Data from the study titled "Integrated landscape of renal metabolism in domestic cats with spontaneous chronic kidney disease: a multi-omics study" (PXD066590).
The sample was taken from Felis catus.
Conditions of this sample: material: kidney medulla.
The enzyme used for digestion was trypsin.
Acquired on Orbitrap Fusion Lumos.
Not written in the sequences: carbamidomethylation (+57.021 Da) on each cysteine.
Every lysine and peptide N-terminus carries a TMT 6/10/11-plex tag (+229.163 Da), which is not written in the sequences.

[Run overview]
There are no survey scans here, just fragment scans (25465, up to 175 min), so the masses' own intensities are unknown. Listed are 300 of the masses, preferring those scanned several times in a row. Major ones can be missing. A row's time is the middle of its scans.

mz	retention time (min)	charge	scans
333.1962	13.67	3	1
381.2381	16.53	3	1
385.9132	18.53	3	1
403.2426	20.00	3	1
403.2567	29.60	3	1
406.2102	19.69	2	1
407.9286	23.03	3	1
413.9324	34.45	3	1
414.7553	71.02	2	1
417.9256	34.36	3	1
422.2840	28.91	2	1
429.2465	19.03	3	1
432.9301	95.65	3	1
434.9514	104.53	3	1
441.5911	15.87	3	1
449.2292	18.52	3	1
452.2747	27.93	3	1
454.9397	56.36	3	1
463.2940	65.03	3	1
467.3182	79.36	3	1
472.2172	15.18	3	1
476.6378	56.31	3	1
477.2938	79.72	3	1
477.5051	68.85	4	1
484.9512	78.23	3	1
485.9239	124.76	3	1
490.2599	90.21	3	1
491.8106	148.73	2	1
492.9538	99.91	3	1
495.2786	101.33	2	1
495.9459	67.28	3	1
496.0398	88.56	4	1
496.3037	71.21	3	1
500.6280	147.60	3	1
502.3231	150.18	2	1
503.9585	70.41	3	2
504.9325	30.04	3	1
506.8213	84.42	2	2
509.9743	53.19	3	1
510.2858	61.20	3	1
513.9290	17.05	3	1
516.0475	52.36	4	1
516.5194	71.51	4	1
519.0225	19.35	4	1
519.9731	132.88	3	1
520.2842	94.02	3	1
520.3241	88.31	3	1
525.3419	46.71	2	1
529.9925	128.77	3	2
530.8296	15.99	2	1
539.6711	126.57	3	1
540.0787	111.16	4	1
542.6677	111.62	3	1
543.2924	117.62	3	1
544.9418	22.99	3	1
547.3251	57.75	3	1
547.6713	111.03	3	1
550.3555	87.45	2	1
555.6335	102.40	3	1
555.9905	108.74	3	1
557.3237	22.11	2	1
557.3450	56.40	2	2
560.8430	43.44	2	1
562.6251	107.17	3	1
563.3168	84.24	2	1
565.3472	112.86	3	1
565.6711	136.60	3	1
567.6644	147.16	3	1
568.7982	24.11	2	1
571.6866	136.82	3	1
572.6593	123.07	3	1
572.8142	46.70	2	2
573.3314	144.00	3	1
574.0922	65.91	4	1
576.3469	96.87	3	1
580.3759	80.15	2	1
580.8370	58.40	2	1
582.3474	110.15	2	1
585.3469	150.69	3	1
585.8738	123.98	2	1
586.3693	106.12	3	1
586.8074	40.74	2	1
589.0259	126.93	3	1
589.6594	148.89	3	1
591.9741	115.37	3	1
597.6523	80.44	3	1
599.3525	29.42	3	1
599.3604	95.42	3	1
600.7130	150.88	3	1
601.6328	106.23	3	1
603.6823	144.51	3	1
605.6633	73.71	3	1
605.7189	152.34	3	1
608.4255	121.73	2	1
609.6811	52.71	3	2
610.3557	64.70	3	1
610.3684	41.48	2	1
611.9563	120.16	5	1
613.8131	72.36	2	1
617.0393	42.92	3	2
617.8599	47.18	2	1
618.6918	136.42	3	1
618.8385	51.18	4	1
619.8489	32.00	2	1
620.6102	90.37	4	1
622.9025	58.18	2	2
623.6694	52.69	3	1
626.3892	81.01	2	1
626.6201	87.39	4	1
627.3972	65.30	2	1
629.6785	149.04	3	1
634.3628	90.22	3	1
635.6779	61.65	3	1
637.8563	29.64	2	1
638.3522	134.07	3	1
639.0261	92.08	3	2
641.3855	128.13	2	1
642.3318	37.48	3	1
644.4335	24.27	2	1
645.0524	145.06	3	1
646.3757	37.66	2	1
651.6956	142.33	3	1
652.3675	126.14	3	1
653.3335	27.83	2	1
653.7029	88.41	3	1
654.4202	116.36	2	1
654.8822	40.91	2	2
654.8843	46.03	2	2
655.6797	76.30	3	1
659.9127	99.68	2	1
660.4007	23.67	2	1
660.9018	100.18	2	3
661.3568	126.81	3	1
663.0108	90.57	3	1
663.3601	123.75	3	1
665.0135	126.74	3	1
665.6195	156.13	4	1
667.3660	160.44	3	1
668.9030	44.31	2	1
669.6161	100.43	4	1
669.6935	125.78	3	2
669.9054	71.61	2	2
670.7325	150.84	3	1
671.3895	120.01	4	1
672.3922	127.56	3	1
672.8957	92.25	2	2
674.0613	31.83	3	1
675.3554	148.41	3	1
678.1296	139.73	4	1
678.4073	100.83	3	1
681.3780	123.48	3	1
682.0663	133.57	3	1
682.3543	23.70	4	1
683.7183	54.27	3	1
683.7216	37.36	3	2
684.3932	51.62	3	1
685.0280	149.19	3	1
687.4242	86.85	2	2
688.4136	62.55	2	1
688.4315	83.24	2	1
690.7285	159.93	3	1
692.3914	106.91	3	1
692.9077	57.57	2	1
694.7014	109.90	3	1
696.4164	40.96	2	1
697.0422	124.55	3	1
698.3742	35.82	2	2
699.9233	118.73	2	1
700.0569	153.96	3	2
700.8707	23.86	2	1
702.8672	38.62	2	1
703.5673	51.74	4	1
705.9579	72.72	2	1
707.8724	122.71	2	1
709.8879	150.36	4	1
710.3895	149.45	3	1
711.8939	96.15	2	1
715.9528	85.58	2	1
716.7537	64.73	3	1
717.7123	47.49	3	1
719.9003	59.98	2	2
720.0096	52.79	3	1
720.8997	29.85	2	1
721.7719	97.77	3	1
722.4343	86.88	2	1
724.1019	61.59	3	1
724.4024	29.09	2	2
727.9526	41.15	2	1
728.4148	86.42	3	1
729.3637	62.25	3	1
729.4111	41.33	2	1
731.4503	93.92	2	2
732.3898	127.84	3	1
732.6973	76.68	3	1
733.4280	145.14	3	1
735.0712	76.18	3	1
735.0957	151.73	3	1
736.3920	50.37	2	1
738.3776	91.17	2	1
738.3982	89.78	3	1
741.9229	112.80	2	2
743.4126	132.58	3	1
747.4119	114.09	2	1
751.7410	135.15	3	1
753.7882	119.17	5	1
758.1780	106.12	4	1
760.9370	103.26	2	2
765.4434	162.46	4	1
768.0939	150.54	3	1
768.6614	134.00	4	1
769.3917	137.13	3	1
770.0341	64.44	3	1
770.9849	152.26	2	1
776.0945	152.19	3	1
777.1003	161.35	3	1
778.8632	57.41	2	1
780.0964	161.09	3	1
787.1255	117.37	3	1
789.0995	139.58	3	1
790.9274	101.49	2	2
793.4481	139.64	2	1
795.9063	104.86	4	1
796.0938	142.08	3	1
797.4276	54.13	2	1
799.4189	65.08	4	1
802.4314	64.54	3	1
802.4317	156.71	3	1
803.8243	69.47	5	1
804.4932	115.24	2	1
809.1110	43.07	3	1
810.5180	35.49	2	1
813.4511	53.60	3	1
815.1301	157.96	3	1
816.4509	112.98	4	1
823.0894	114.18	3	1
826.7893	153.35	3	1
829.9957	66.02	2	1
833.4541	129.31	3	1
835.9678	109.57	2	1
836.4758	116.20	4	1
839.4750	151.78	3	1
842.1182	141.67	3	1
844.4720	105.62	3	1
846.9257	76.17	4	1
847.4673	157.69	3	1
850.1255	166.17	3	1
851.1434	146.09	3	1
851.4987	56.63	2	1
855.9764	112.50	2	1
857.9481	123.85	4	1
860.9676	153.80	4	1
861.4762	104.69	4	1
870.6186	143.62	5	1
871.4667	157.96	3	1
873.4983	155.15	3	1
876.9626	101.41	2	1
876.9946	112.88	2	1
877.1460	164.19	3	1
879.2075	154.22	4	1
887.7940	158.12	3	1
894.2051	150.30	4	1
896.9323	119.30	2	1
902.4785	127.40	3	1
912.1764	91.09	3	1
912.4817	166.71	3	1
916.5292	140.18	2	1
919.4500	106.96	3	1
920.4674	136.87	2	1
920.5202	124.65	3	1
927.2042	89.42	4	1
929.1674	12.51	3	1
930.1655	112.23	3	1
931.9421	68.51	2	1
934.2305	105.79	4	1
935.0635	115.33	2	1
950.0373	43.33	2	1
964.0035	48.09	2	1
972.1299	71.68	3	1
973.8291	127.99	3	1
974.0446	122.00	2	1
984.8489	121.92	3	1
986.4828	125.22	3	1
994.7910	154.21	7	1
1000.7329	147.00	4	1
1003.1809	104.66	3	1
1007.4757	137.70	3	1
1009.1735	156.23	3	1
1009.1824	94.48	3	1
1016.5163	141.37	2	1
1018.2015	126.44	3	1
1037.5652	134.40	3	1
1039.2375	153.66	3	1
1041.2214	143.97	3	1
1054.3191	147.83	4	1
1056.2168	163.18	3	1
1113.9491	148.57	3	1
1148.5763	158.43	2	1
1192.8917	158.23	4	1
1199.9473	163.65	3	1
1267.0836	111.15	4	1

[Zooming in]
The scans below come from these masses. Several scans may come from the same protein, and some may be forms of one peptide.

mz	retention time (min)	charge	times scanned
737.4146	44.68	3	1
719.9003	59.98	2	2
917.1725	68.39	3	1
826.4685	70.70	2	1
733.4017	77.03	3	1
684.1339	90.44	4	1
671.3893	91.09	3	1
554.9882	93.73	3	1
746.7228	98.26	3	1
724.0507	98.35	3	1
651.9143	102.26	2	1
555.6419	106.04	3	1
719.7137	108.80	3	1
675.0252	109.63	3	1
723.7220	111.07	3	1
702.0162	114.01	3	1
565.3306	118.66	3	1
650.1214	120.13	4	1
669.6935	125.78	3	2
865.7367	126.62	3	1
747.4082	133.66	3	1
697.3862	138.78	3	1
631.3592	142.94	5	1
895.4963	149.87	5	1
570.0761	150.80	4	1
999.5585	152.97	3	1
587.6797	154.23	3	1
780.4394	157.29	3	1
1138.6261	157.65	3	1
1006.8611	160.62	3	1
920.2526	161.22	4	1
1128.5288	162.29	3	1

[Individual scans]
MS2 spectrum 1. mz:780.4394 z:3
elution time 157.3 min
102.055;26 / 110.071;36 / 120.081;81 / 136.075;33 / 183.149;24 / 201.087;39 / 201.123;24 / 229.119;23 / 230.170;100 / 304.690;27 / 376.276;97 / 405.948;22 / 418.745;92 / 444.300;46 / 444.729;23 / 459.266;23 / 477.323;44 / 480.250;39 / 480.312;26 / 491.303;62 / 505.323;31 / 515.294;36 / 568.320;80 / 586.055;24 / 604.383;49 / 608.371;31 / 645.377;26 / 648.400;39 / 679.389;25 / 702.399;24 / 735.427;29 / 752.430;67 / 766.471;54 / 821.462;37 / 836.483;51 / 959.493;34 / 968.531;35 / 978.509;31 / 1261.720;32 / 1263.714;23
Marked peaks:
- y_1, 376.28
- y_2, 491.30
- y_3, 604.38
- y_4, 735.43
- y_6, 978.51
- b_2, 480.31
- b_3, 608.37
- b_3^2, 304.69
- b_5, 836.48
- b_5^2, 418.75
- b_8^2, 568.32
- ID-28 internal, 201.12
- ID internal, 229.12
- immonium E, 102.06
- immonium H, 110.07
- cleaved tag, 230.17
Peptide call: HLQIDIEGLIDQMIDK
Match probability: 99%

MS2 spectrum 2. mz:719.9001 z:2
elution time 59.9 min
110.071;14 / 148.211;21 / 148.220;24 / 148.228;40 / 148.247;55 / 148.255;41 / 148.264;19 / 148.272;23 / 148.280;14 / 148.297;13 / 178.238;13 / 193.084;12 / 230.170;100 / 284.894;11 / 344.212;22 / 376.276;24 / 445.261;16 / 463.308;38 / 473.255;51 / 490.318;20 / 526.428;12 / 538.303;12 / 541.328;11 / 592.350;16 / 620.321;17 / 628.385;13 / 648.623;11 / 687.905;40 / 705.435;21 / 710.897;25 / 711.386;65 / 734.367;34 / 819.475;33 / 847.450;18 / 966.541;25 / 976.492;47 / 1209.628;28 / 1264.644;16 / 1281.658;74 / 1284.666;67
Marked peaks:
- y_1, 376.28
- y_2, 463.31
- y_3, 592.35
- y_4, 705.44
- y_5, 819.48
- y_6, 966.54
- b_1, 344.21
- b_2, 473.26
- b_3, 620.32
- b_4, 734.37
- b_5, 847.45
- b_6, 976.49
- a_2, 445.26
- precursor-18^2, 710.90
- precursor-17^2, 711.39
- cleaved tag, 230.17
Peptide call: NEFNLESK
Match probability: 99%

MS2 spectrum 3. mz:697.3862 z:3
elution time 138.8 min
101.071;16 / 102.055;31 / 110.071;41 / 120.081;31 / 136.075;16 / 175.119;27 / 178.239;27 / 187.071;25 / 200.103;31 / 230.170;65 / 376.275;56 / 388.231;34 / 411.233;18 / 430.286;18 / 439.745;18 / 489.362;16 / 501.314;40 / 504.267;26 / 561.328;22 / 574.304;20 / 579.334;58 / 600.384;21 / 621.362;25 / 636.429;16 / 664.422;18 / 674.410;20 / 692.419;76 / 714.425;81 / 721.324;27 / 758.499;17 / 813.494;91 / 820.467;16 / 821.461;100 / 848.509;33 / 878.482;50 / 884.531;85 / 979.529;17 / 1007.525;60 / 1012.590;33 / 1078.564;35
Marked peaks:
- y_1, 175.12
- y_3, 388.23
- y_4, 501.31
- y_5, 600.38
- y_6, 714.43
- y_7, 813.49
- y_8, 884.53
- y_9, 1012.59
- b_3, 579.33
- b_4, 692.42
- b_5, 821.46
- b_6, 878.48
- b_7, 1007.53
- b_8, 1078.56
- b_3-18, 561.33
- b_4-18, 674.41
- a_4, 664.42
- a_7, 979.53
- Q[Deamidated]G internal, 187.07
- AQ internal, 200.10
- immonium Q, 101.07
- immonium E, 102.06
- immonium Y, 136.08
- cleaved tag, 230.17
Peptide call: VYSLQ[Deamidated]GEAQAVNVLVNR
Match probability: 99%

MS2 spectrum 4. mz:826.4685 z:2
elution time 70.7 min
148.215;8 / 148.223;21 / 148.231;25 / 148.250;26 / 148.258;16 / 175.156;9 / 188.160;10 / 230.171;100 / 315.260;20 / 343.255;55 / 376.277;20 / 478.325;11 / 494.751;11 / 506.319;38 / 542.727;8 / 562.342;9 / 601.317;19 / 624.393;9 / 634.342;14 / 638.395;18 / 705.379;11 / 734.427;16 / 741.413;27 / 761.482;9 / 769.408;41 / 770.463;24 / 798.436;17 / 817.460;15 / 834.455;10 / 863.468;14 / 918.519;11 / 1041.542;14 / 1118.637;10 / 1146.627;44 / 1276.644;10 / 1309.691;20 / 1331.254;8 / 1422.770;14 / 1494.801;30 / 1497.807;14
Marked peaks:
- y_5, 734.43
- y_6, 863.47
- y_9, 1146.63
- y_10, 1309.69
- b_1, 343.26
- b_2, 506.32
- b_6, 918.52
- b_7^2, 638.40
- a_1, 315.26
- a_2, 478.33
- precursor-18^2, 817.46
- PSVEK internal, 770.46
- cleaved tag, 230.17
Peptide call: LYPSVEKPSSS
Match probability: 98%

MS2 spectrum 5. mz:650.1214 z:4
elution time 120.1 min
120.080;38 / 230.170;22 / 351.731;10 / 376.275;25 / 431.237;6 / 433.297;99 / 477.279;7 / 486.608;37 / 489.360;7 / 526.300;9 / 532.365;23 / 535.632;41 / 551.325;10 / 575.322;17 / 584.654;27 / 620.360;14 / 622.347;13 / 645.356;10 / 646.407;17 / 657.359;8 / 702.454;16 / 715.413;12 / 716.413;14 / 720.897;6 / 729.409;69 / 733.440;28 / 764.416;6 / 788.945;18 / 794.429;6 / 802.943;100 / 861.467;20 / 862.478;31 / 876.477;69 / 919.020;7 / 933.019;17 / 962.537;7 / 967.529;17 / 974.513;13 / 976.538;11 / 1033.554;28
Marked peaks:
- y_1, 376.28
- y_2, 433.30
- y_3, 532.37
- y_4, 646.41
- y_5, 733.44
- b_2, 702.45
- b_2^2, 351.73
- b_5^2, 551.33
- b_8^2, 729.41
- b_8^3, 486.61
- b_9^2, 802.94
- b_9^3, 535.63
- b_10^2, 876.48
- b_10^3, 584.65
- b_11^2, 933.02
- b_11^3, 622.35
- b_12^2, 976.54
- b_13^2, 1033.55
- y_5-17, 716.41
- b_8-17^2, 720.90
- b_9-17^2, 794.43
- b_12-18^2, 967.53
- immonium F, 120.08
- cleaved tag, 230.17
Peptide call: KDQRDNLEFFLSNVGK
Match probability: 99%
Likely co-fragmented peptide: GYLGPEQLPDCLK (3+, m/z 650.02): y_2 489.36, b_4 620.36, y_4 764.42, y_5 861.47, b_7 974.51

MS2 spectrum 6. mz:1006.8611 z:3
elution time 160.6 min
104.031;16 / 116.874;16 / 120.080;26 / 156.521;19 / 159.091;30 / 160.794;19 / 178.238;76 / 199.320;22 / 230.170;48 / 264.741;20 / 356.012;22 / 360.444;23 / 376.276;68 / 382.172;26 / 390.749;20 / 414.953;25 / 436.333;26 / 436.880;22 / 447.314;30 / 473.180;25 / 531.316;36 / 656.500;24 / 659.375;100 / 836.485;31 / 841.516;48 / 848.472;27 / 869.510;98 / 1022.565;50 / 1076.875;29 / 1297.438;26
Marked peaks:
- y_1, 376.28
- y_2, 447.31
- y_5, 836.49
- y_6, 1022.57
- b_3, 531.32
- b_4, 659.38
- b_6, 869.51
- a_6, 841.52
- PTCN internal, 473.18
- immonium F, 120.08
- immonium W, 159.09
- cleaved tag, 230.17
Peptide call: GIMQPIPTCNIWDQIWNFQAK
Match probability: 90%

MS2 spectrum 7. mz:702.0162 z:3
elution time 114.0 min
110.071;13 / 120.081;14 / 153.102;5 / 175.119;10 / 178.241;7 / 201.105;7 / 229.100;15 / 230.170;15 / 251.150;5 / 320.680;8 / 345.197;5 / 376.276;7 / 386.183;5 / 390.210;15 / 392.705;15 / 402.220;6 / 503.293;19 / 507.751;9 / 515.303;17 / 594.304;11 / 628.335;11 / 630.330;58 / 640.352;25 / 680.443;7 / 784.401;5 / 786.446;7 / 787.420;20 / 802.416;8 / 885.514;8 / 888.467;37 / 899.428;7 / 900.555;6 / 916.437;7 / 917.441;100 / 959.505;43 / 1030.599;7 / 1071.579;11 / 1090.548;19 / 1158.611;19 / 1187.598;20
Marked peaks:
- y_1, 175.12
- y_3, 390.21
- y_4, 503.29
- y_5, 640.35
- y_5^2, 320.68
- y_6, 787.42
- y_7, 888.47
- y_8, 959.51
- y_9, 1090.55
- y_10, 1187.60
- y_10^2, 594.30
- b_1, 345.20
- b_2, 402.22
- b_3, 515.30
- b_4, 630.33
- b_6, 802.42
- b_7, 917.44
- b_6-18, 784.40
- b_7-18, 899.43
- PM-28 internal, 201.11
- PM internal, 229.10
- HL internal, 251.15
- TFH internal, 386.18
- immonium H, 110.07
- immonium F, 120.08
- cleaved tag, 230.17
Peptide call: DGLDATDPMATFHLSQR
Match probability: 99%

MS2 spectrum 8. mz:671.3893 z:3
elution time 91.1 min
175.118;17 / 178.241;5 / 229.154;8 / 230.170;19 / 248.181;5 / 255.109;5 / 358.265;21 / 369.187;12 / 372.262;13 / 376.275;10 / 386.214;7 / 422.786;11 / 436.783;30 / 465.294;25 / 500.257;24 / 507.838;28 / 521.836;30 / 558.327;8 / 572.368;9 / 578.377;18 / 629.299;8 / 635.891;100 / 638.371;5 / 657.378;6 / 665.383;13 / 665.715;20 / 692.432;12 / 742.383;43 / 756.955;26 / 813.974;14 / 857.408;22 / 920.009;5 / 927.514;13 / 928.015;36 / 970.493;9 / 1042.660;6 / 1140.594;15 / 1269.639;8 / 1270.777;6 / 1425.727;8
Marked peaks:
- y_1, 175.12
- y_3, 386.21
- y_4, 500.26
- y_5, 629.30
- y_6, 742.38
- y_7, 857.41
- y_8, 970.49
- y_10, 1140.59
- y_11, 1269.64
- y_13, 1425.73
- b_3^2, 372.26
- b_4^2, 436.78
- b_5^2, 465.29
- b_6, 1042.66
- b_6^2, 521.84
- b_7^2, 578.38
- b_8, 1270.78
- b_8^2, 635.89
- b_9^2, 692.43
- b_10^2, 756.96
- b_11^2, 813.97
- y_3-17, 369.19
- precursor-18^3, 665.38
- precursor-17^3, 665.72
- cleaved tag, 230.17
Peptide call: KGVEGLIDIENPNR
Match probability: 99%

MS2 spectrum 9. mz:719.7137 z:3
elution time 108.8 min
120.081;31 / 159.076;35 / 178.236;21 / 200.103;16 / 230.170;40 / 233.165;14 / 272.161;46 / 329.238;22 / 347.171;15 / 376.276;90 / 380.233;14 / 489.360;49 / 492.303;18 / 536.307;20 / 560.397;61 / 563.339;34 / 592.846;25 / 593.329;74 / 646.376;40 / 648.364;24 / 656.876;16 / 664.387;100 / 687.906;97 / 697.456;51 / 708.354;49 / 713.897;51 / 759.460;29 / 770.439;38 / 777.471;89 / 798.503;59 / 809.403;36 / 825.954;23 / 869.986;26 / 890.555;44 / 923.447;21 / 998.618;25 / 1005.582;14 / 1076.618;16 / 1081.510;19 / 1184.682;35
Marked peaks:
- y_1, 376.28
- y_2, 536.31
- y_3, 593.33
- y_4, 708.35
- y_5, 809.40
- y_6, 923.45
- y_8, 1081.51
- b_1, 329.24
- b_2, 492.30
- b_3, 563.34
- b_4, 664.39
- b_5, 777.47
- b_6, 890.56
- b_7, 1005.58
- b_8, 1076.62
- b_4-18, 646.38
- b_5-18, 759.46
- GT internal, 159.08
- cleaved tag, 230.17
Peptide call: VYATILN[Deamidated]AGTNTDGCK
Match probability: 99%

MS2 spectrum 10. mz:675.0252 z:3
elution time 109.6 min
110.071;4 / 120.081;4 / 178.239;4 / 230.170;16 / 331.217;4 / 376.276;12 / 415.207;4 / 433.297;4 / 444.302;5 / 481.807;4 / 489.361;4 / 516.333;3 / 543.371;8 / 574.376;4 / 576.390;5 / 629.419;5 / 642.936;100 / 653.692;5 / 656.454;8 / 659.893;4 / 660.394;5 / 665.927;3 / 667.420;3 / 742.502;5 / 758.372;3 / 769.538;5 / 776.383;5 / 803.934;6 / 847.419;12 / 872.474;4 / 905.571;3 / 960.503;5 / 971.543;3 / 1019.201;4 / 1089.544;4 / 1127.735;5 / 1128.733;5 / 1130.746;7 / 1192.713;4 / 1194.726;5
Marked peaks:
- y_1, 376.28
- y_2, 489.36
- y_3, 576.39
- b_5, 776.38
- b_6, 847.42
- b_7, 960.50
- b_8, 1089.54
- b_5-18, 758.37
- precursor-64^3, 653.69
- cleaved tag, 230.17
Peptide call: ACVDTALENM[Oxidation]PSLK
Match probability: 99%

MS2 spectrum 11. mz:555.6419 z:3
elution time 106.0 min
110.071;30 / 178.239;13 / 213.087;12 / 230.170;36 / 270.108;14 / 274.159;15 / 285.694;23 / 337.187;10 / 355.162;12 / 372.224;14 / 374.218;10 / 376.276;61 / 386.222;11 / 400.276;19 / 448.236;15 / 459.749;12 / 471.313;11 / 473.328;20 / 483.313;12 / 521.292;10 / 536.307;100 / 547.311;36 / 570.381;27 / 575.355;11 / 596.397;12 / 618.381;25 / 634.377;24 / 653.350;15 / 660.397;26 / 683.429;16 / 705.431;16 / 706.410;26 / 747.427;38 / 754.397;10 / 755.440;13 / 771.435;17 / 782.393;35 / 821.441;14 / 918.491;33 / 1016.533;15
Marked peaks:
- y_1, 376.28
- y_2, 536.31
- y_4, 706.41
- y_5, 821.44
- y_6, 918.49
- y_6^2, 459.75
- b_2, 400.28
- b_3, 547.31
- b_4, 660.40
- b_5, 747.43
- b_8, 1016.53
- b_3-64, 483.31
- b_4-64, 596.40
- b_5-64, 683.43
- PD internal, 213.09
- PDG internal, 270.11
- cleaved tag, 230.17
Peptide call: LGM[Oxidation]LSPDGICK
Match probability: 99%

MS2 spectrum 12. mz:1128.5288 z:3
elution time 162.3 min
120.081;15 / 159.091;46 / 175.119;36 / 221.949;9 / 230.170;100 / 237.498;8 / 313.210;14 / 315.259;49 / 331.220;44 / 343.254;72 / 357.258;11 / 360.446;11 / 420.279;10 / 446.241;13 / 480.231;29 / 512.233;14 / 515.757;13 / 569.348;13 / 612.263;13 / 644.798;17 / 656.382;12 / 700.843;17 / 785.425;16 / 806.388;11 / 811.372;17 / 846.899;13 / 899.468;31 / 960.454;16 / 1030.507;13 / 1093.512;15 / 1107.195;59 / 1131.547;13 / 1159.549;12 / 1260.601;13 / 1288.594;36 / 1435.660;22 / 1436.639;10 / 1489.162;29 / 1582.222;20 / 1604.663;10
Marked peaks:
- y_1, 175.12
- y_2, 331.22
- y_8^2, 512.23
- b_1, 343.25
- b_3, 569.35
- b_4, 656.38
- b_5, 785.43
- b_6, 899.47
- b_7, 1030.51
- b_8, 1159.55
- b_9, 1288.59
- b_10, 1435.66
- y_2-18, 313.21
- y_8-64^2, 480.23
- a_1, 315.26
- a_9, 1260.60
- precursor-64^3, 1107.20
- immonium F, 120.08
- immonium W, 159.09
- cleaved tag, 230.17
Peptide call: LPESENMEEFWANLIGGVDM[Oxidation]VTDDDRR
Match probability: 99%

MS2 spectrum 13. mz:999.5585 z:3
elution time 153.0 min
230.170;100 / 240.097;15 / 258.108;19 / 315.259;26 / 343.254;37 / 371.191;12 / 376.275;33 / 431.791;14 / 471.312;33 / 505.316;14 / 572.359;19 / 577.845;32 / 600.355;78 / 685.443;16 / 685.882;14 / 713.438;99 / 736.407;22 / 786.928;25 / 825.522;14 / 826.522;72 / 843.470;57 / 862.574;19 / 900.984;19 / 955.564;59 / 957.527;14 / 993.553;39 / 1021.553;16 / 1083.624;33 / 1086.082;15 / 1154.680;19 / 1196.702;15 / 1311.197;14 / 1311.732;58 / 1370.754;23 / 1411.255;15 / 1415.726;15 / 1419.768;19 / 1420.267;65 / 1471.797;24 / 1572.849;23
Marked peaks:
- y_1, 376.28
- y_2, 505.32
- y_3, 862.57
- y_3^2, 431.79
- y_5, 1154.68
- y_5^2, 577.85
- y_7, 1370.75
- y_7^2, 685.88
- y_8, 1471.80
- y_8^2, 736.41
- y_9, 1572.85
- y_9^2, 786.93
- y_10^2, 843.47
- y_11^2, 900.98
- y_12^2, 957.53
- y_13^2, 1021.55
- y_14^2, 1086.08
- b_1, 343.25
- b_2, 471.31
- b_3, 600.36
- b_4, 713.44
- b_5, 826.52
- b_6, 955.56
- b_7, 1083.62
- b_8, 1196.70
- b_9, 1311.73
- b_18^2, 1311.20
- a_1, 315.26
- a_3, 572.36
- a_4, 685.44
- precursor-18^3, 993.55
- QE-18 internal, 240.10
- QE internal, 258.11
- QEI internal, 371.19
- cleaved tag, 230.17
Peptide call: IQEIIEQLDITTSEYEKEK
Match probability: 99%

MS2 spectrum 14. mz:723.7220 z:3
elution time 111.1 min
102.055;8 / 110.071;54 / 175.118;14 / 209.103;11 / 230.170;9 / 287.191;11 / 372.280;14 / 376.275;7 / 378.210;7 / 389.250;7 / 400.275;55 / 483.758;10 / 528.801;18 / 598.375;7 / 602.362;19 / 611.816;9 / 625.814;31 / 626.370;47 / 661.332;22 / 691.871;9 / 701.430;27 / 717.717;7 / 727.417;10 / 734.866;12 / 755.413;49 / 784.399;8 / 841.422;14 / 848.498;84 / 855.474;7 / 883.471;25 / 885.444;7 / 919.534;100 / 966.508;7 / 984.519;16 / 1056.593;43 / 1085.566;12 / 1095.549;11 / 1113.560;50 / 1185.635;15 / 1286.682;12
Marked peaks:
- y_1, 175.12
- y_3, 389.25
- y_5, 602.36
- y_6, 701.43
- y_7, 848.50
- y_8, 919.53
- y_9, 1056.59
- y_9^2, 528.80
- y_10, 1185.64
- y_11, 1286.68
- y_15^2, 885.44
- b_1, 287.19
- b_2, 400.28
- b_4, 626.37
- b_5, 755.41
- b_6, 883.47
- b_7, 984.52
- b_8, 1113.56
- b_9^2, 625.81
- b_10^2, 661.33
- b_11^2, 734.87
- b_12^2, 784.40
- b_13^2, 841.42
- b_7-18, 966.51
- b_8-18, 1095.55
- a_2, 372.28
- a_4, 598.38
- a_5, 727.42
- a_6, 855.47
- a_8, 1085.57
- precursor-18^3, 717.72
- HA internal, 209.10
- immonium E, 102.06
- immonium H, 110.07
- cleaved tag, 230.17
Peptide call: GLPEEQTEHAFVNVLTR
Match probability: 99%

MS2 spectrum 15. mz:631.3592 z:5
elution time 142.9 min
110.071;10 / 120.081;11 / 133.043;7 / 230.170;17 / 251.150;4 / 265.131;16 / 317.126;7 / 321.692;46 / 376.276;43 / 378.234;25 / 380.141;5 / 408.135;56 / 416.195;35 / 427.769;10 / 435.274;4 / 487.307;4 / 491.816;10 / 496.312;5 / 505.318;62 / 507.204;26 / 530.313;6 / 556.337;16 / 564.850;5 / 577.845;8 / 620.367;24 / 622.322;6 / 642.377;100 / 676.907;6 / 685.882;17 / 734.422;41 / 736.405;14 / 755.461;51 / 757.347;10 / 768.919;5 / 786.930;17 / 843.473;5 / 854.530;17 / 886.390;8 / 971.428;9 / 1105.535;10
Against scan 13, this peptide measures about 156.11 Da heavier. Shared peaks include that scan's y_1, y_2, y_5^2, y_7^2, y_8^2, y_9^2 and y_10^2.
Marked peaks:
- y_1, 376.28
- y_2, 505.32
- y_4^2, 496.31
- y_5^2, 577.85
- y_7^2, 685.88
- y_8^2, 736.41
- y_9^2, 786.93
- y_10^2, 843.47
- b_5^2, 435.27
- b_6^2, 491.82
- b_7^2, 556.34
- b_8^2, 620.37
- b_9^2, 676.91
- b_10^2, 734.42
- y_2-18, 487.31
- cleaved tag, 230.17
Peptide call: RIQEIIEQLDITTSEYEKEK
Match probability: 99%

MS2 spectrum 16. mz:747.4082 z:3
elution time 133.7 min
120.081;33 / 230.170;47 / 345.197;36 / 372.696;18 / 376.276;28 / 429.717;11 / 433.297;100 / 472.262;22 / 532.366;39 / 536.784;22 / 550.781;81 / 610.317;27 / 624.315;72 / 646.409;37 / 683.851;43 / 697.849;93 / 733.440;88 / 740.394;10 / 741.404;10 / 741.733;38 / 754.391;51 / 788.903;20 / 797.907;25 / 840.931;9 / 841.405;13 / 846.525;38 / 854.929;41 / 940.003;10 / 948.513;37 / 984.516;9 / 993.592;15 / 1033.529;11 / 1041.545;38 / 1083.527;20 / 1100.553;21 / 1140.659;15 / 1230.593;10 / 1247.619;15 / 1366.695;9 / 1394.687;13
Relative to scan 5, the neutral mass is about 357.25 Da lighter. The peaks in common include scan 5's y_1, y_2, y_3, y_4 and y_5. Shifted by that mass, divided by the ion's charge: scan 5's b_2 to 345.20 (b_1 here), b_5^2 to 372.70 (b_4^2 here), b_8^2 to 550.78 (b_7^2 here), b_9^2 to 624.32 (b_8^2 here), b_10^2 to 697.85 (b_9^2 here).
Marked peaks:
- y_1, 376.28
- y_2, 433.30
- y_3, 532.37
- y_4, 646.41
- y_5, 733.44
- y_6, 846.53
- y_7, 993.59
- y_8, 1140.66
- y_14^2, 948.51
- b_1, 345.20
- b_4^2, 372.70
- b_5^2, 429.72
- b_7, 1100.55
- b_7^2, 550.78
- b_8, 1247.62
- b_8^2, 624.32
- b_9, 1394.69
- b_9^2, 697.85
- b_10^2, 754.39
- b_11^2, 797.91
- b_12^2, 854.93
- y_14-17^2, 940.00
- b_5-17, 841.41
- b_7-17, 1083.53
- b_8-17, 1230.59
- b_11-18^2, 788.90
- a_9, 1366.70
- precursor-18^3, 741.40
- precursor-17^3, 741.73
- immonium F, 120.08
- cleaved tag, 230.17
Peptide call: DQRDNLEFFLSNVGK
Match probability: 99%

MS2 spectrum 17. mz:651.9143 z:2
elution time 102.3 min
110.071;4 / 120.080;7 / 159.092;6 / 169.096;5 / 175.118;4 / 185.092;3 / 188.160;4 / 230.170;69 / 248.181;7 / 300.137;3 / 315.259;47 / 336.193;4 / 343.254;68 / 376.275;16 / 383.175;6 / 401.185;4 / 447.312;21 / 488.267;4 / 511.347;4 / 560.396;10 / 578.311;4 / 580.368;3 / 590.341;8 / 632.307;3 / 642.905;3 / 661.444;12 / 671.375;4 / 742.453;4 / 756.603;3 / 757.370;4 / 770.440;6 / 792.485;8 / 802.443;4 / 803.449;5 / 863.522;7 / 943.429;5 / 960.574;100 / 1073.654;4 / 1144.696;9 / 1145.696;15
Marked peaks:
- y_1, 376.28
- y_2, 447.31
- y_3, 560.40
- y_4, 661.44
- y_5, 792.49
- y_6, 863.52
- y_7, 960.57
- b_1, 343.25
- b_3, 511.35
- a_1, 315.26
- precursor-18^2, 642.91
- PA internal, 169.10
- PAM internal, 300.14
- PAMT internal, 401.19
- cleaved tag, 230.17
Peptide call: IPAMTIAK
Match probability: 99%

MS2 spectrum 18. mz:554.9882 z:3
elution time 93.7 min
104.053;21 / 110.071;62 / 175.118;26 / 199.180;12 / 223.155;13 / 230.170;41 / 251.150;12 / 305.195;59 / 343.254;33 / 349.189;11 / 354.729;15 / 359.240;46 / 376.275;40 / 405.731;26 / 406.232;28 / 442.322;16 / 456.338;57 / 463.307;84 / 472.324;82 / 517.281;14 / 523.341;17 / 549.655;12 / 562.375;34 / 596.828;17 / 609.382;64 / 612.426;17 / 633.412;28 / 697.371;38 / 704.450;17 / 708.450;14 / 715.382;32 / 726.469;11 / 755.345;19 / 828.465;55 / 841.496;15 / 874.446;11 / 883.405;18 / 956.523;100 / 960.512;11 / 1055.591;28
Marked peaks:
- y_1, 376.28
- y_2, 463.31
- y_3, 562.38
- y_4, 633.41
- y_5, 704.45
- b_3, 517.28
- b_5, 715.38
- b_6, 828.47
- y_2-18^2, 223.16
- b_5-18, 697.37
- immonium M, 104.05
- cleaved tag, 230.17
Peptide call: ETGPTLMAAVSK
Match probability: 99%

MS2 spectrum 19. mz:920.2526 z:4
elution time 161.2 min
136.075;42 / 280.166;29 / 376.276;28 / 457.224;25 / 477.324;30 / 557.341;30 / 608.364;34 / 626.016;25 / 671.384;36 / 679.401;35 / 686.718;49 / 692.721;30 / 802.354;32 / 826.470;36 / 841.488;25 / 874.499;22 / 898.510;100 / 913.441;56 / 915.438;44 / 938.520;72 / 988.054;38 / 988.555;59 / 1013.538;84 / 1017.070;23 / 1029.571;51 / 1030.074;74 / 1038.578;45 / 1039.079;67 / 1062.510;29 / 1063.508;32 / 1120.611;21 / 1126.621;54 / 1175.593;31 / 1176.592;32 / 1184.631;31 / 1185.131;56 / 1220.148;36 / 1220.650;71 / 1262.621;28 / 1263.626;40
Marked peaks:
- y_5, 557.34
- y_6, 671.38
- y_8, 841.49
- y_9, 898.51
- y_10, 1013.54
- y_11, 1126.62
- b_6, 913.44
- b_6^2, 457.22
- b_14^2, 938.52
- b_14^3, 626.02
- b_15^2, 988.05
- b_16^2, 1038.58
- b_16^3, 692.72
- b_18^2, 1184.63
- b_19^2, 1220.15
- b_16-18^2, 1029.57
- b_16-17^2, 1030.07
- immonium Y, 136.08
- b_15^2+i, 988.56
- b_16^2+i, 1039.08
- b_18^2+i, 1185.13
- b_19^2+i, 1220.65
Peptide call: QAHTMDPQLRLLLEVTYEAILDGGINPATLR
Match probability: 90%
Likely co-fragmented peptide: NDNDNIFLSPLSISTAFAMTK (3+, m/z 919.82): y_1 376.28, y_2 477.32, y_3 608.36, y_4 679.40, b_5 802.35, y_5 826.47, b_6 915.44, b_7 1062.51, b_8 1175.59, b_9 1262.62

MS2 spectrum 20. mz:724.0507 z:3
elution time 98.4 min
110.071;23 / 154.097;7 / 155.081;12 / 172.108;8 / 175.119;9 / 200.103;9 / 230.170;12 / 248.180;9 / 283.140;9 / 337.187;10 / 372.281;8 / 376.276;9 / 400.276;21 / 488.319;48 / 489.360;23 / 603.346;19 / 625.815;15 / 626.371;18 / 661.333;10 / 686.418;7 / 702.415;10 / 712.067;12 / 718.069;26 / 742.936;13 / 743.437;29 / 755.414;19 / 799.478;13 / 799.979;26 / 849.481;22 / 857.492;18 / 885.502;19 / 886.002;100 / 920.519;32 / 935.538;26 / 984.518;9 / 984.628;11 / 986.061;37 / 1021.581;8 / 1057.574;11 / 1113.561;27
Compared with scan 14, the neutral mass is about 0.99 Da heavier. Shared peaks include scan 14's b_2, b_4, b_5, b_7, b_8, b_9^2, b_10^2 and y_1. Moved by the same mass: scan 14's y_5 to 603.35, y_6 to 702.42, y_7 to 849.48, y_8 to 920.52, y_9 to 1057.57.
Marked peaks:
- y_1, 175.12
- y_4, 488.32
- y_5, 603.35
- y_6, 702.42
- y_7, 849.48
- y_8, 920.52
- y_9, 1057.57
- b_2, 400.28
- b_4, 626.37
- b_5, 755.41
- b_7, 984.52
- b_8, 1113.56
- b_9^2, 625.82
- b_10^2, 661.33
- a_2, 372.28
- immonium H, 110.07
- cleaved tag, 230.17
Peptide call: GLPEEQTEHAFVN[Deamidated]VLTR
Match probability: 99%

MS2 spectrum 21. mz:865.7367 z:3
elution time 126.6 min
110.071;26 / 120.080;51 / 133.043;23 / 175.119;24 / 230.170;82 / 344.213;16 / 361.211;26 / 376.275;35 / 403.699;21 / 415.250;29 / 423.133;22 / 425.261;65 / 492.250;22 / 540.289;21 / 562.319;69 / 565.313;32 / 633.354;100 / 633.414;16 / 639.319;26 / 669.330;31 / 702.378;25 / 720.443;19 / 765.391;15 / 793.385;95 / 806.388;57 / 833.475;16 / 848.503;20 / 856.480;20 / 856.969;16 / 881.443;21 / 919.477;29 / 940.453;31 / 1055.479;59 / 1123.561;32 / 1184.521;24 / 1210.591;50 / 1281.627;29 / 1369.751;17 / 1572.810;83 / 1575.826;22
Marked peaks: none
Peptide call: none found

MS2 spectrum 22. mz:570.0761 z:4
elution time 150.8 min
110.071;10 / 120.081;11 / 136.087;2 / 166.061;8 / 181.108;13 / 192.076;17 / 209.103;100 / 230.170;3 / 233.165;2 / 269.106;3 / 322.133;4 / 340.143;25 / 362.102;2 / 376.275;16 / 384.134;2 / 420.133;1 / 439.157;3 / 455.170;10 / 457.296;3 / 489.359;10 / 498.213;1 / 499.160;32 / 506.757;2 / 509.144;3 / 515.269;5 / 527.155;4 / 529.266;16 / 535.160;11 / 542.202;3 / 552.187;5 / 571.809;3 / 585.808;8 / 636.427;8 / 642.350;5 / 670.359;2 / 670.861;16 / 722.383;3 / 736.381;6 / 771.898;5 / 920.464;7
Marked peaks:
- y_1, 376.28
- y_2, 489.36
- y_3, 636.43
- b_6, 920.46
- b_7^2, 529.27
- b_8^2, 585.81
- b_9^2, 642.35
- b_10^2, 670.86
- b_11^2, 736.38
- b_12^2, 771.90
- immonium H, 110.07
- immonium F, 120.08
- cleaved tag, 230.17
Peptide call: FDLSNNHLLGMAVFLK
Match probability: 99%

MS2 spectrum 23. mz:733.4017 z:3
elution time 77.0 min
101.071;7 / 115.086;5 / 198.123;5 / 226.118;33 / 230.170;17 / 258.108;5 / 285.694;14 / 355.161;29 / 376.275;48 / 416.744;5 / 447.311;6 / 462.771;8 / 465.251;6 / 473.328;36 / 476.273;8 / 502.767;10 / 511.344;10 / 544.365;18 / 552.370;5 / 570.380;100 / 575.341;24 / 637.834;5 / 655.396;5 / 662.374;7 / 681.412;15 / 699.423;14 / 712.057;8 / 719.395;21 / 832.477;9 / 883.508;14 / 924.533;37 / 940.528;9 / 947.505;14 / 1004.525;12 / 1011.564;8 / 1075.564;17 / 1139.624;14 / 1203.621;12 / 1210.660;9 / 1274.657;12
Marked peaks:
- y_1, 376.28
- y_2, 473.33
- y_3, 570.38
- y_3^2, 285.69
- y_4, 699.42
- y_6, 924.53
- y_6^2, 462.77
- b_2, 476.27
- b_3, 575.34
- b_4, 662.37
- b_5, 719.40
- b_6, 832.48
- b_7, 947.51
- b_8, 1004.53
- b_9, 1075.56
- b_10, 1203.62
- b_11, 1274.66
- y_3-18, 552.37
- y_4-18, 681.41
- b_3-64, 511.34
- b_5-64, 655.40
- b_7-64, 883.51
- b_8-64, 940.53
- b_9-64, 1011.56
- b_10-64, 1139.62
- b_11-64, 1210.66
- PQ-28 internal, 198.12
- PQ internal, 226.12
- QE internal, 258.11
- PQE internal, 355.16
- immonium Q, 101.07
- cleaved tag, 230.17
Peptide call: M[Oxidation]VVSGLDGAQAPQEPPK
Match probability: 99%

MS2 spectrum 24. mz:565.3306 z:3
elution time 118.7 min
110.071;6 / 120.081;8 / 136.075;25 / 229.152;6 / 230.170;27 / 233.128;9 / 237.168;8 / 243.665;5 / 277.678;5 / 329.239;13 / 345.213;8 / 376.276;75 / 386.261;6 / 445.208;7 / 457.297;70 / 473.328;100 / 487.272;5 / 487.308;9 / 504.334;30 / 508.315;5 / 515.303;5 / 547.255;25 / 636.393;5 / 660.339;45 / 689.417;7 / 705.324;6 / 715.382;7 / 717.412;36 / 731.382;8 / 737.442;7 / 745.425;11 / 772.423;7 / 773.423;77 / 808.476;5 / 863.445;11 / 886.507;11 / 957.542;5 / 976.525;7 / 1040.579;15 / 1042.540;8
Marked peaks:
- y_1, 376.28
- y_2, 473.33
- y_2^2, 237.17
- y_3, 636.39
- y_4, 737.44
- y_5, 808.48
- b_3, 547.26
- b_4, 660.34
- b_5, 773.42
- b_6, 886.51
- b_7, 957.54
- b_8-18, 1040.58
- a_5, 745.43
- immonium Y, 136.08
- cleaved tag, 230.17
Peptide call: SDDLLIATYPK
Match probability: 99%

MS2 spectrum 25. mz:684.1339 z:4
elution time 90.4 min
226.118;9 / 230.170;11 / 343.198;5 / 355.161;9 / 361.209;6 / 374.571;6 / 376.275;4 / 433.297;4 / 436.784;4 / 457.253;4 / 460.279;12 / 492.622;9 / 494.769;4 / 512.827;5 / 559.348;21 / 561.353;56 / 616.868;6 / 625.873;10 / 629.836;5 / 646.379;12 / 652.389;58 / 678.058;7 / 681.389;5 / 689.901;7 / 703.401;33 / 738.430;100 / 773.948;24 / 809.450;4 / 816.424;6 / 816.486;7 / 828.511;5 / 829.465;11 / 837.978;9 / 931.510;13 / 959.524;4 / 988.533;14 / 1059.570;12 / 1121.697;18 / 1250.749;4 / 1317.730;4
Marked peaks:
- y_7^2, 512.83
- y_8, 1121.70
- y_8^2, 561.35
- y_8^3, 374.57
- y_9, 1250.75
- y_9^2, 625.87
- y_10^2, 689.90
- y_11^2, 738.43
- y_11^3, 492.62
- y_12^2, 773.95
- y_13^2, 837.98
- y_16^2, 959.52
- b_1, 361.21
- b_2, 460.28
- b_3, 559.35
- b_4, 646.38
- b_5, 703.40
- b_6, 816.49
- b_7, 931.51
- b_8, 988.53
- b_9, 1059.57
- y_9-18^2, 616.87
- y_10-17^2, 681.39
- y_13-17^2, 829.47
- PQ internal, 226.12
- VVSG internal, 343.20
- PQE internal, 355.16
- cleaved tag, 230.17
Peptide call: MVVSGLDGAQAPQEPPKQGLPR
Match probability: 99%

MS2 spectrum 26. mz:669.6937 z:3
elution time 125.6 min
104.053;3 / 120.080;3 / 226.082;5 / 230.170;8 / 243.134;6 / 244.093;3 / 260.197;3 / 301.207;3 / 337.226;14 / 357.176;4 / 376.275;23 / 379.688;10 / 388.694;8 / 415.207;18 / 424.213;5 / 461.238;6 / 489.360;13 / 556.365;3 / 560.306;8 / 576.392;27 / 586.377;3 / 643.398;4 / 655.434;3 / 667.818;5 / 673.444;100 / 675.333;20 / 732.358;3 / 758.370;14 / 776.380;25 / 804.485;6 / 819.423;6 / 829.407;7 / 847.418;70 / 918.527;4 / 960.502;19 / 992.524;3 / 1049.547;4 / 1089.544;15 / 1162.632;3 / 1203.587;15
Against scan 10, this peptide measures about 15.99 Da lighter. Recurring here: that scan's b_5, b_6, b_7, b_8, y_1, y_2 and y_3.
Marked peaks:
- y_1, 376.28
- y_2, 489.36
- y_3, 576.39
- y_4, 673.44
- y_4^2, 337.23
- y_5, 804.49
- y_6, 918.53
- b_1, 301.21
- b_2, 461.24
- b_3, 560.31
- b_4, 675.33
- b_5, 776.38
- b_6, 847.42
- b_7, 960.50
- b_8, 1089.54
- b_9, 1203.59
- y_4-18, 655.43
- b_5-18, 758.37
- b_6-18, 829.41
- a_6, 819.42
- EN-18 internal, 226.08
- LE internal, 243.13
- EN internal, 244.09
- LEN internal, 357.18
- immonium M, 104.05
- cleaved tag, 230.17
Peptide call: ACVDTALENMPSLK
Match probability: 99%

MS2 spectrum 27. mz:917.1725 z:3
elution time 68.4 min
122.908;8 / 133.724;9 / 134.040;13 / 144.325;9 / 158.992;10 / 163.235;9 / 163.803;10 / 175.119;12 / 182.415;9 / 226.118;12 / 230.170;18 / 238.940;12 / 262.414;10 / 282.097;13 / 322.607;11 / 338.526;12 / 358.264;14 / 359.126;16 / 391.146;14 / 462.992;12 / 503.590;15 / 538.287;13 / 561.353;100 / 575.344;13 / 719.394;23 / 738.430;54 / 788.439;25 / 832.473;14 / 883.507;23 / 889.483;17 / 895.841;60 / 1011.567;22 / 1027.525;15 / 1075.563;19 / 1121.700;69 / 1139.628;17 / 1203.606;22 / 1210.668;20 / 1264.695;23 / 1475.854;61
Against scan 25, this peptide measures about 15.99 Da heavier. Recurring here: that scan's y_8, y_8^2 and y_11^2. Shifted by that mass: that scan's b_3 to 575.34, b_5 to 719.39, b_6 to 832.47, b_9 to 1075.56.
Marked peaks:
- y_1, 175.12
- y_8, 1121.70
- y_8^2, 561.35
- y_11, 1475.85
- y_11^2, 738.43
- b_3, 575.34
- b_5, 719.39
- b_6, 832.47
- b_9, 1075.56
- b_7-64, 883.51
- b_9-64, 1011.57
- b_10-64, 1139.63
- b_11-64, 1210.67
- precursor-64^3, 895.84
- PQ internal, 226.12
- cleaved tag, 230.17
Peptide call: M[Oxidation]VVSGLDGAQAPQEPPKQGLPR
Match probability: 90%

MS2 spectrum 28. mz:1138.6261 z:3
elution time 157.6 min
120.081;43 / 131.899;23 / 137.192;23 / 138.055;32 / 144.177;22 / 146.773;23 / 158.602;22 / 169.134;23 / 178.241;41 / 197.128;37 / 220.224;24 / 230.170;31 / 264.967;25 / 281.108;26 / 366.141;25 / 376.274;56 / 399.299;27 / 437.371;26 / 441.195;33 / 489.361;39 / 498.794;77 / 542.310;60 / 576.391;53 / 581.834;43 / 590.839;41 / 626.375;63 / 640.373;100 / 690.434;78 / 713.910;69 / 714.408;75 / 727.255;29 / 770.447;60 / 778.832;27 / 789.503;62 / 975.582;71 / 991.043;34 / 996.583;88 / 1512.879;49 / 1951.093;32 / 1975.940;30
Marked peaks:
- y_1, 376.27
- y_2, 489.36
- y_3, 576.39
- y_4, 690.43
- y_5, 789.50
- y_6, 975.58
- b_6, 996.58
- b_6^2, 498.79
- b_7^2, 542.31
- b_8^2, 590.84
- b_9^2, 640.37
- b_10^2, 713.91
- b_11^2, 770.45
- b_8-18^2, 581.83
- PV-28 internal, 169.13
- PV internal, 197.13
- PVED internal, 441.20
- immonium F, 120.08
- cleaved tag, 230.17
- b_10^2+i, 714.41
Peptide call: RPVLWDSPVFLPVEDPSFQWVNSLK
Match probability: 99%

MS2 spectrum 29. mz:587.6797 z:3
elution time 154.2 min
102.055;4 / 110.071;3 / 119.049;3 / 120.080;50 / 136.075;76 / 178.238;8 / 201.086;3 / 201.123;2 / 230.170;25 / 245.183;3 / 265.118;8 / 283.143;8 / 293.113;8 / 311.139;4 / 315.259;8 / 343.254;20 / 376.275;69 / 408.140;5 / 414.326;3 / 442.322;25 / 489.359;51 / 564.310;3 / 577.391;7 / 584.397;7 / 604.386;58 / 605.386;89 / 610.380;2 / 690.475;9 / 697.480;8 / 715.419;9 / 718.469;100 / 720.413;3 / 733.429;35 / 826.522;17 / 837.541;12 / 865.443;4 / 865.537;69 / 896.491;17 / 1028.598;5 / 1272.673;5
Marked peaks:
- y_1, 376.28
- y_2, 489.36
- y_2^2, 245.18
- y_3, 604.39
- y_4, 733.43
- y_5, 896.49
- b_1, 343.25
- b_2, 442.32
- b_3, 605.39
- b_4, 718.47
- b_5, 865.54
- b_6, 1028.60
- b_8, 1272.67
- y_4-18, 715.42
- a_1, 315.26
- a_2, 414.33
- a_3, 577.39
- a_4, 690.48
- a_5, 837.54
- YE-28 internal, 265.12
- FY-28 internal, 283.14
- YE internal, 293.11
- FY internal, 311.14
- YED internal, 408.14
- immonium E, 102.06
- immonium F, 120.08
- immonium Y, 136.08
- cleaved tag, 230.17
Peptide call: IVYLFYEDLK
Match probability: 99%

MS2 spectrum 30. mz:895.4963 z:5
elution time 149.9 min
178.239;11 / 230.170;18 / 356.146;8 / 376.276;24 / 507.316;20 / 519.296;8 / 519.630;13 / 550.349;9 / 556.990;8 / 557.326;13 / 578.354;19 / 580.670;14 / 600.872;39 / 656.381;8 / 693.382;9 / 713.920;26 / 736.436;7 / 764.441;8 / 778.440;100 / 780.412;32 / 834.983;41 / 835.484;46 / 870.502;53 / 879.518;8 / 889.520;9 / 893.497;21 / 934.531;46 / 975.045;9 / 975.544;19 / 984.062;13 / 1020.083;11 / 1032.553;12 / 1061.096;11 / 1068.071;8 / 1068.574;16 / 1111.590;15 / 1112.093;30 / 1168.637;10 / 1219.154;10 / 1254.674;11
Marked peaks:
- y_1, 376.28
- y_2, 507.32
- y_3, 578.35
- y_4, 693.38
- y_5, 780.41
- y_6, 893.50
- y_14^2, 975.05
- y_15^2, 1032.55
- y_16^2, 1068.07
- y_17^2, 1111.59
- b_6^2, 550.35
- b_7^2, 600.87
- b_9^2, 713.92
- b_10^2, 778.44
- b_11^2, 834.98
- b_12^2, 870.50
- b_13^2, 934.53
- b_14^2, 984.06
- b_14-17^2, 975.54
- b_16-18^2, 1061.10
- b_20-17^2, 1254.67
- PEE internal, 356.15
- cleaved tag, 230.17
- b_11^2+i, 835.48
- y_16^2+i, 1068.57
- y_17^2+i, 1112.09
Peptide call: QSKPVTTPEEIAQVATISAN[Deamidated]GDKEIGNIISDAMK
Match probability: 90%
Other candidates: QSKPVTTPEEIAQVATISANGDKEIGN[Deamidated]IISDAMK [10%]

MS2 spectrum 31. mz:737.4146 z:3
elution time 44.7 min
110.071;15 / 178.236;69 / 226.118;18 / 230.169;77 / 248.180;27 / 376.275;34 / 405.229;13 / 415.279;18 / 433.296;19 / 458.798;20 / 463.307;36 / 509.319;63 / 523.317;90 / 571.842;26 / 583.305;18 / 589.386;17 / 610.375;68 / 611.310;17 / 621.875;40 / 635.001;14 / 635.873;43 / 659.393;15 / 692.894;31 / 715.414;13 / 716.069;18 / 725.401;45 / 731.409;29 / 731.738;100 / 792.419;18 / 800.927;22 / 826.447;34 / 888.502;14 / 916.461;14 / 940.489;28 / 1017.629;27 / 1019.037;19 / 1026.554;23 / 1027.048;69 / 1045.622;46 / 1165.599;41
Marked peaks:
- y_1, 376.28
- y_2, 463.31
- y_3, 610.38
- y_4, 725.40
- y_5, 826.45
- y_6, 940.49
- y_8, 1165.60
- y_8^2, 583.31
- b_3^2, 415.28
- b_4^2, 458.80
- b_5, 1045.62
- b_5^2, 523.32
- b_6^2, 571.84
- b_7^2, 635.87
- b_8^2, 692.89
- b_10^2, 800.93
- b_10-17^2, 792.42
- a_5, 1017.63
- precursor-18^3, 731.41
- precursor-17^3, 731.74
- PQ internal, 226.12
- cleaved tag, 230.17
Peptide call: LKESEPQNTDFSK
Match probability: 99%

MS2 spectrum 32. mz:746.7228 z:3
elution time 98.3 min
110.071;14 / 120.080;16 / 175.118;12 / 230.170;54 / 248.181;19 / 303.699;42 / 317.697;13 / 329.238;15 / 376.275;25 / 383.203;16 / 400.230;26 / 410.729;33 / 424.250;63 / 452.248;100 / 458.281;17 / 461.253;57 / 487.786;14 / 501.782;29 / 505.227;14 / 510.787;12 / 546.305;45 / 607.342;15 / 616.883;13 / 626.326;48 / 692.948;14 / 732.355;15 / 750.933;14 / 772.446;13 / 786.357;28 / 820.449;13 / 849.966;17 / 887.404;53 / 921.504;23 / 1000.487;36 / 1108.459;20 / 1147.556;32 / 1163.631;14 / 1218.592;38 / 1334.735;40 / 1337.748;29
Marked peaks:
- y_1, 175.12
- y_3, 400.23
- y_5, 626.33
- y_6, 786.36
- y_7, 887.40
- y_8, 1000.49
- y_9, 1147.56
- y_10, 1218.59
- b_2, 424.25
- b_4^2, 317.70
- b_6, 820.45
- b_6^2, 410.73
- b_7, 921.50
- b_7^2, 461.25
- b_8^2, 510.79
- b_9^2, 546.31
- y_3-17, 383.20
- b_7-18^2, 452.25
- b_8-18^2, 501.78
- immonium H, 110.07
- immonium F, 120.08
- cleaved tag, 230.17
Peptide call: GHPLGETVAFLTCPEPQR
Match probability: 99%

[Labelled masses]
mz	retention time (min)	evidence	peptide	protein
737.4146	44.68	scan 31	LKESEPQNTDFSK	PLEKHA5
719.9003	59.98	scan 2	NEFNLESK	RAB11B, member RAS oncogene family (A0ABI7ZMD3)
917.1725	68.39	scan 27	M[Oxidation]VVSGLDGAQAPQEPPKQGLPR	FASN
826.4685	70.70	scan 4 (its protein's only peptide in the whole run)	LYPSVEKPSSS	MTFP1 (rests on one peptide)
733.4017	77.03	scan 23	M[Oxidation]VVSGLDGAQAPQEPPK	FASN
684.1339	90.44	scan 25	MVVSGLDGAQAPQEPPKQGLPR	FASN
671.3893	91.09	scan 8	KGVEGLIDIENPNR	PDAP1
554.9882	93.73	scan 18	ETGPTLMAAVSK	FASN
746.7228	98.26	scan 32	GHPLGETVAFLTCPEPQR	FASN
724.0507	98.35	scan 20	GLPEEQTEHAFVN[Deamidated]VLTR	FASN
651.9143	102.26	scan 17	IPAMTIAK	60 kDa heat shock protein, mitochondrial (A0ABI7YC12)
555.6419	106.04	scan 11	LGM[Oxidation]LSPDGICK	FASN
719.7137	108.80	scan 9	VYATILN[Deamidated]AGTNTDGCK	FASN
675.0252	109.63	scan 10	ACVDTALENM[Oxidation]PSLK	FASN
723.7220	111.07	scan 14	GLPEEQTEHAFVNVLTR	FASN
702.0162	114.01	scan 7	DGLDATDPMATFHLSQR	FASN
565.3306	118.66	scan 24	SDDLLIATYPK	SULT1C4
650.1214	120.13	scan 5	KDQRDNLEFFLSNVGK	FASN
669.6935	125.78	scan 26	ACVDTALENMPSLK	FASN
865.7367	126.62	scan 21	not assigned	-
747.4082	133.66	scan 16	DQRDNLEFFLSNVGK	FASN
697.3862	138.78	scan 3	VYSLQ[Deamidated]GEAQAVNVLVNR	FASN
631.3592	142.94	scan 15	RIQEIIEQLDITTSEYEKEK	60 kDa heat shock protein, mitochondrial (A0ABI7YC12)
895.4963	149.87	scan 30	QSKPVTTPEEIAQVATISAN[Deamidated]GDKEIGNIISDAMK (site uncertain)	60 kDa heat shock protein, mitochondrial (A0ABI7YC12)
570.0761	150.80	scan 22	FDLSNNHLLGMAVFLK	FASN
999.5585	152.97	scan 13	IQEIIEQLDITTSEYEKEK	60 kDa heat shock protein, mitochondrial (A0ABI7YC12)
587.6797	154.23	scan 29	IVYLFYEDLK	SULT1C4
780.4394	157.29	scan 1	HLQIDIEGLIDQMIDK	DIAPH1
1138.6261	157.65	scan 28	RPVLWDSPVFLPVEDPSFQWVNSLK	FASN
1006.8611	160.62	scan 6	GIMQPIPTCNIWDQIWNFQAK	SULT1C4
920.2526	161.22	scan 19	QAHTMDPQLRLLLEVTYEAILDGGINPATLR	FASN
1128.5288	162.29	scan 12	LPESENMEEFWANLIGGVDM[Oxidation]VTDDDRR	FASN

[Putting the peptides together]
- Scans 3, 5, 7, 9, 10, 11, 12, 14, 16, 18, 19, 20, 22, 23, 25, 26, 27, 28 and 32: 16 peptides of Fatty acid synthase (FASN, A0ABI7YDG3). These scans cover residues 166-192, 224-254, 356-366, 395-410, 940-955, 1127-1143, 1221-1237, 1314-1335, 1381-1394, 1505-1522, 1561-1585, 1677-1693, 1927-1942 and 2022-2033 of its 2668 residues.
- Scans 6, 24 and 29: 3 peptides of Sulfotransferase (SULT1C4, A0ABI7VZS8). These scans cover residues 24-55 and 195-204 of its 303 residues.
- Scans 13, 15, 17 and 30: 4 peptides of 60 kDa heat shock protein, mitochondrial (A0ABI7YC12). These scans cover residues 158-191, 360-379 and 464-471 of its 563 residues.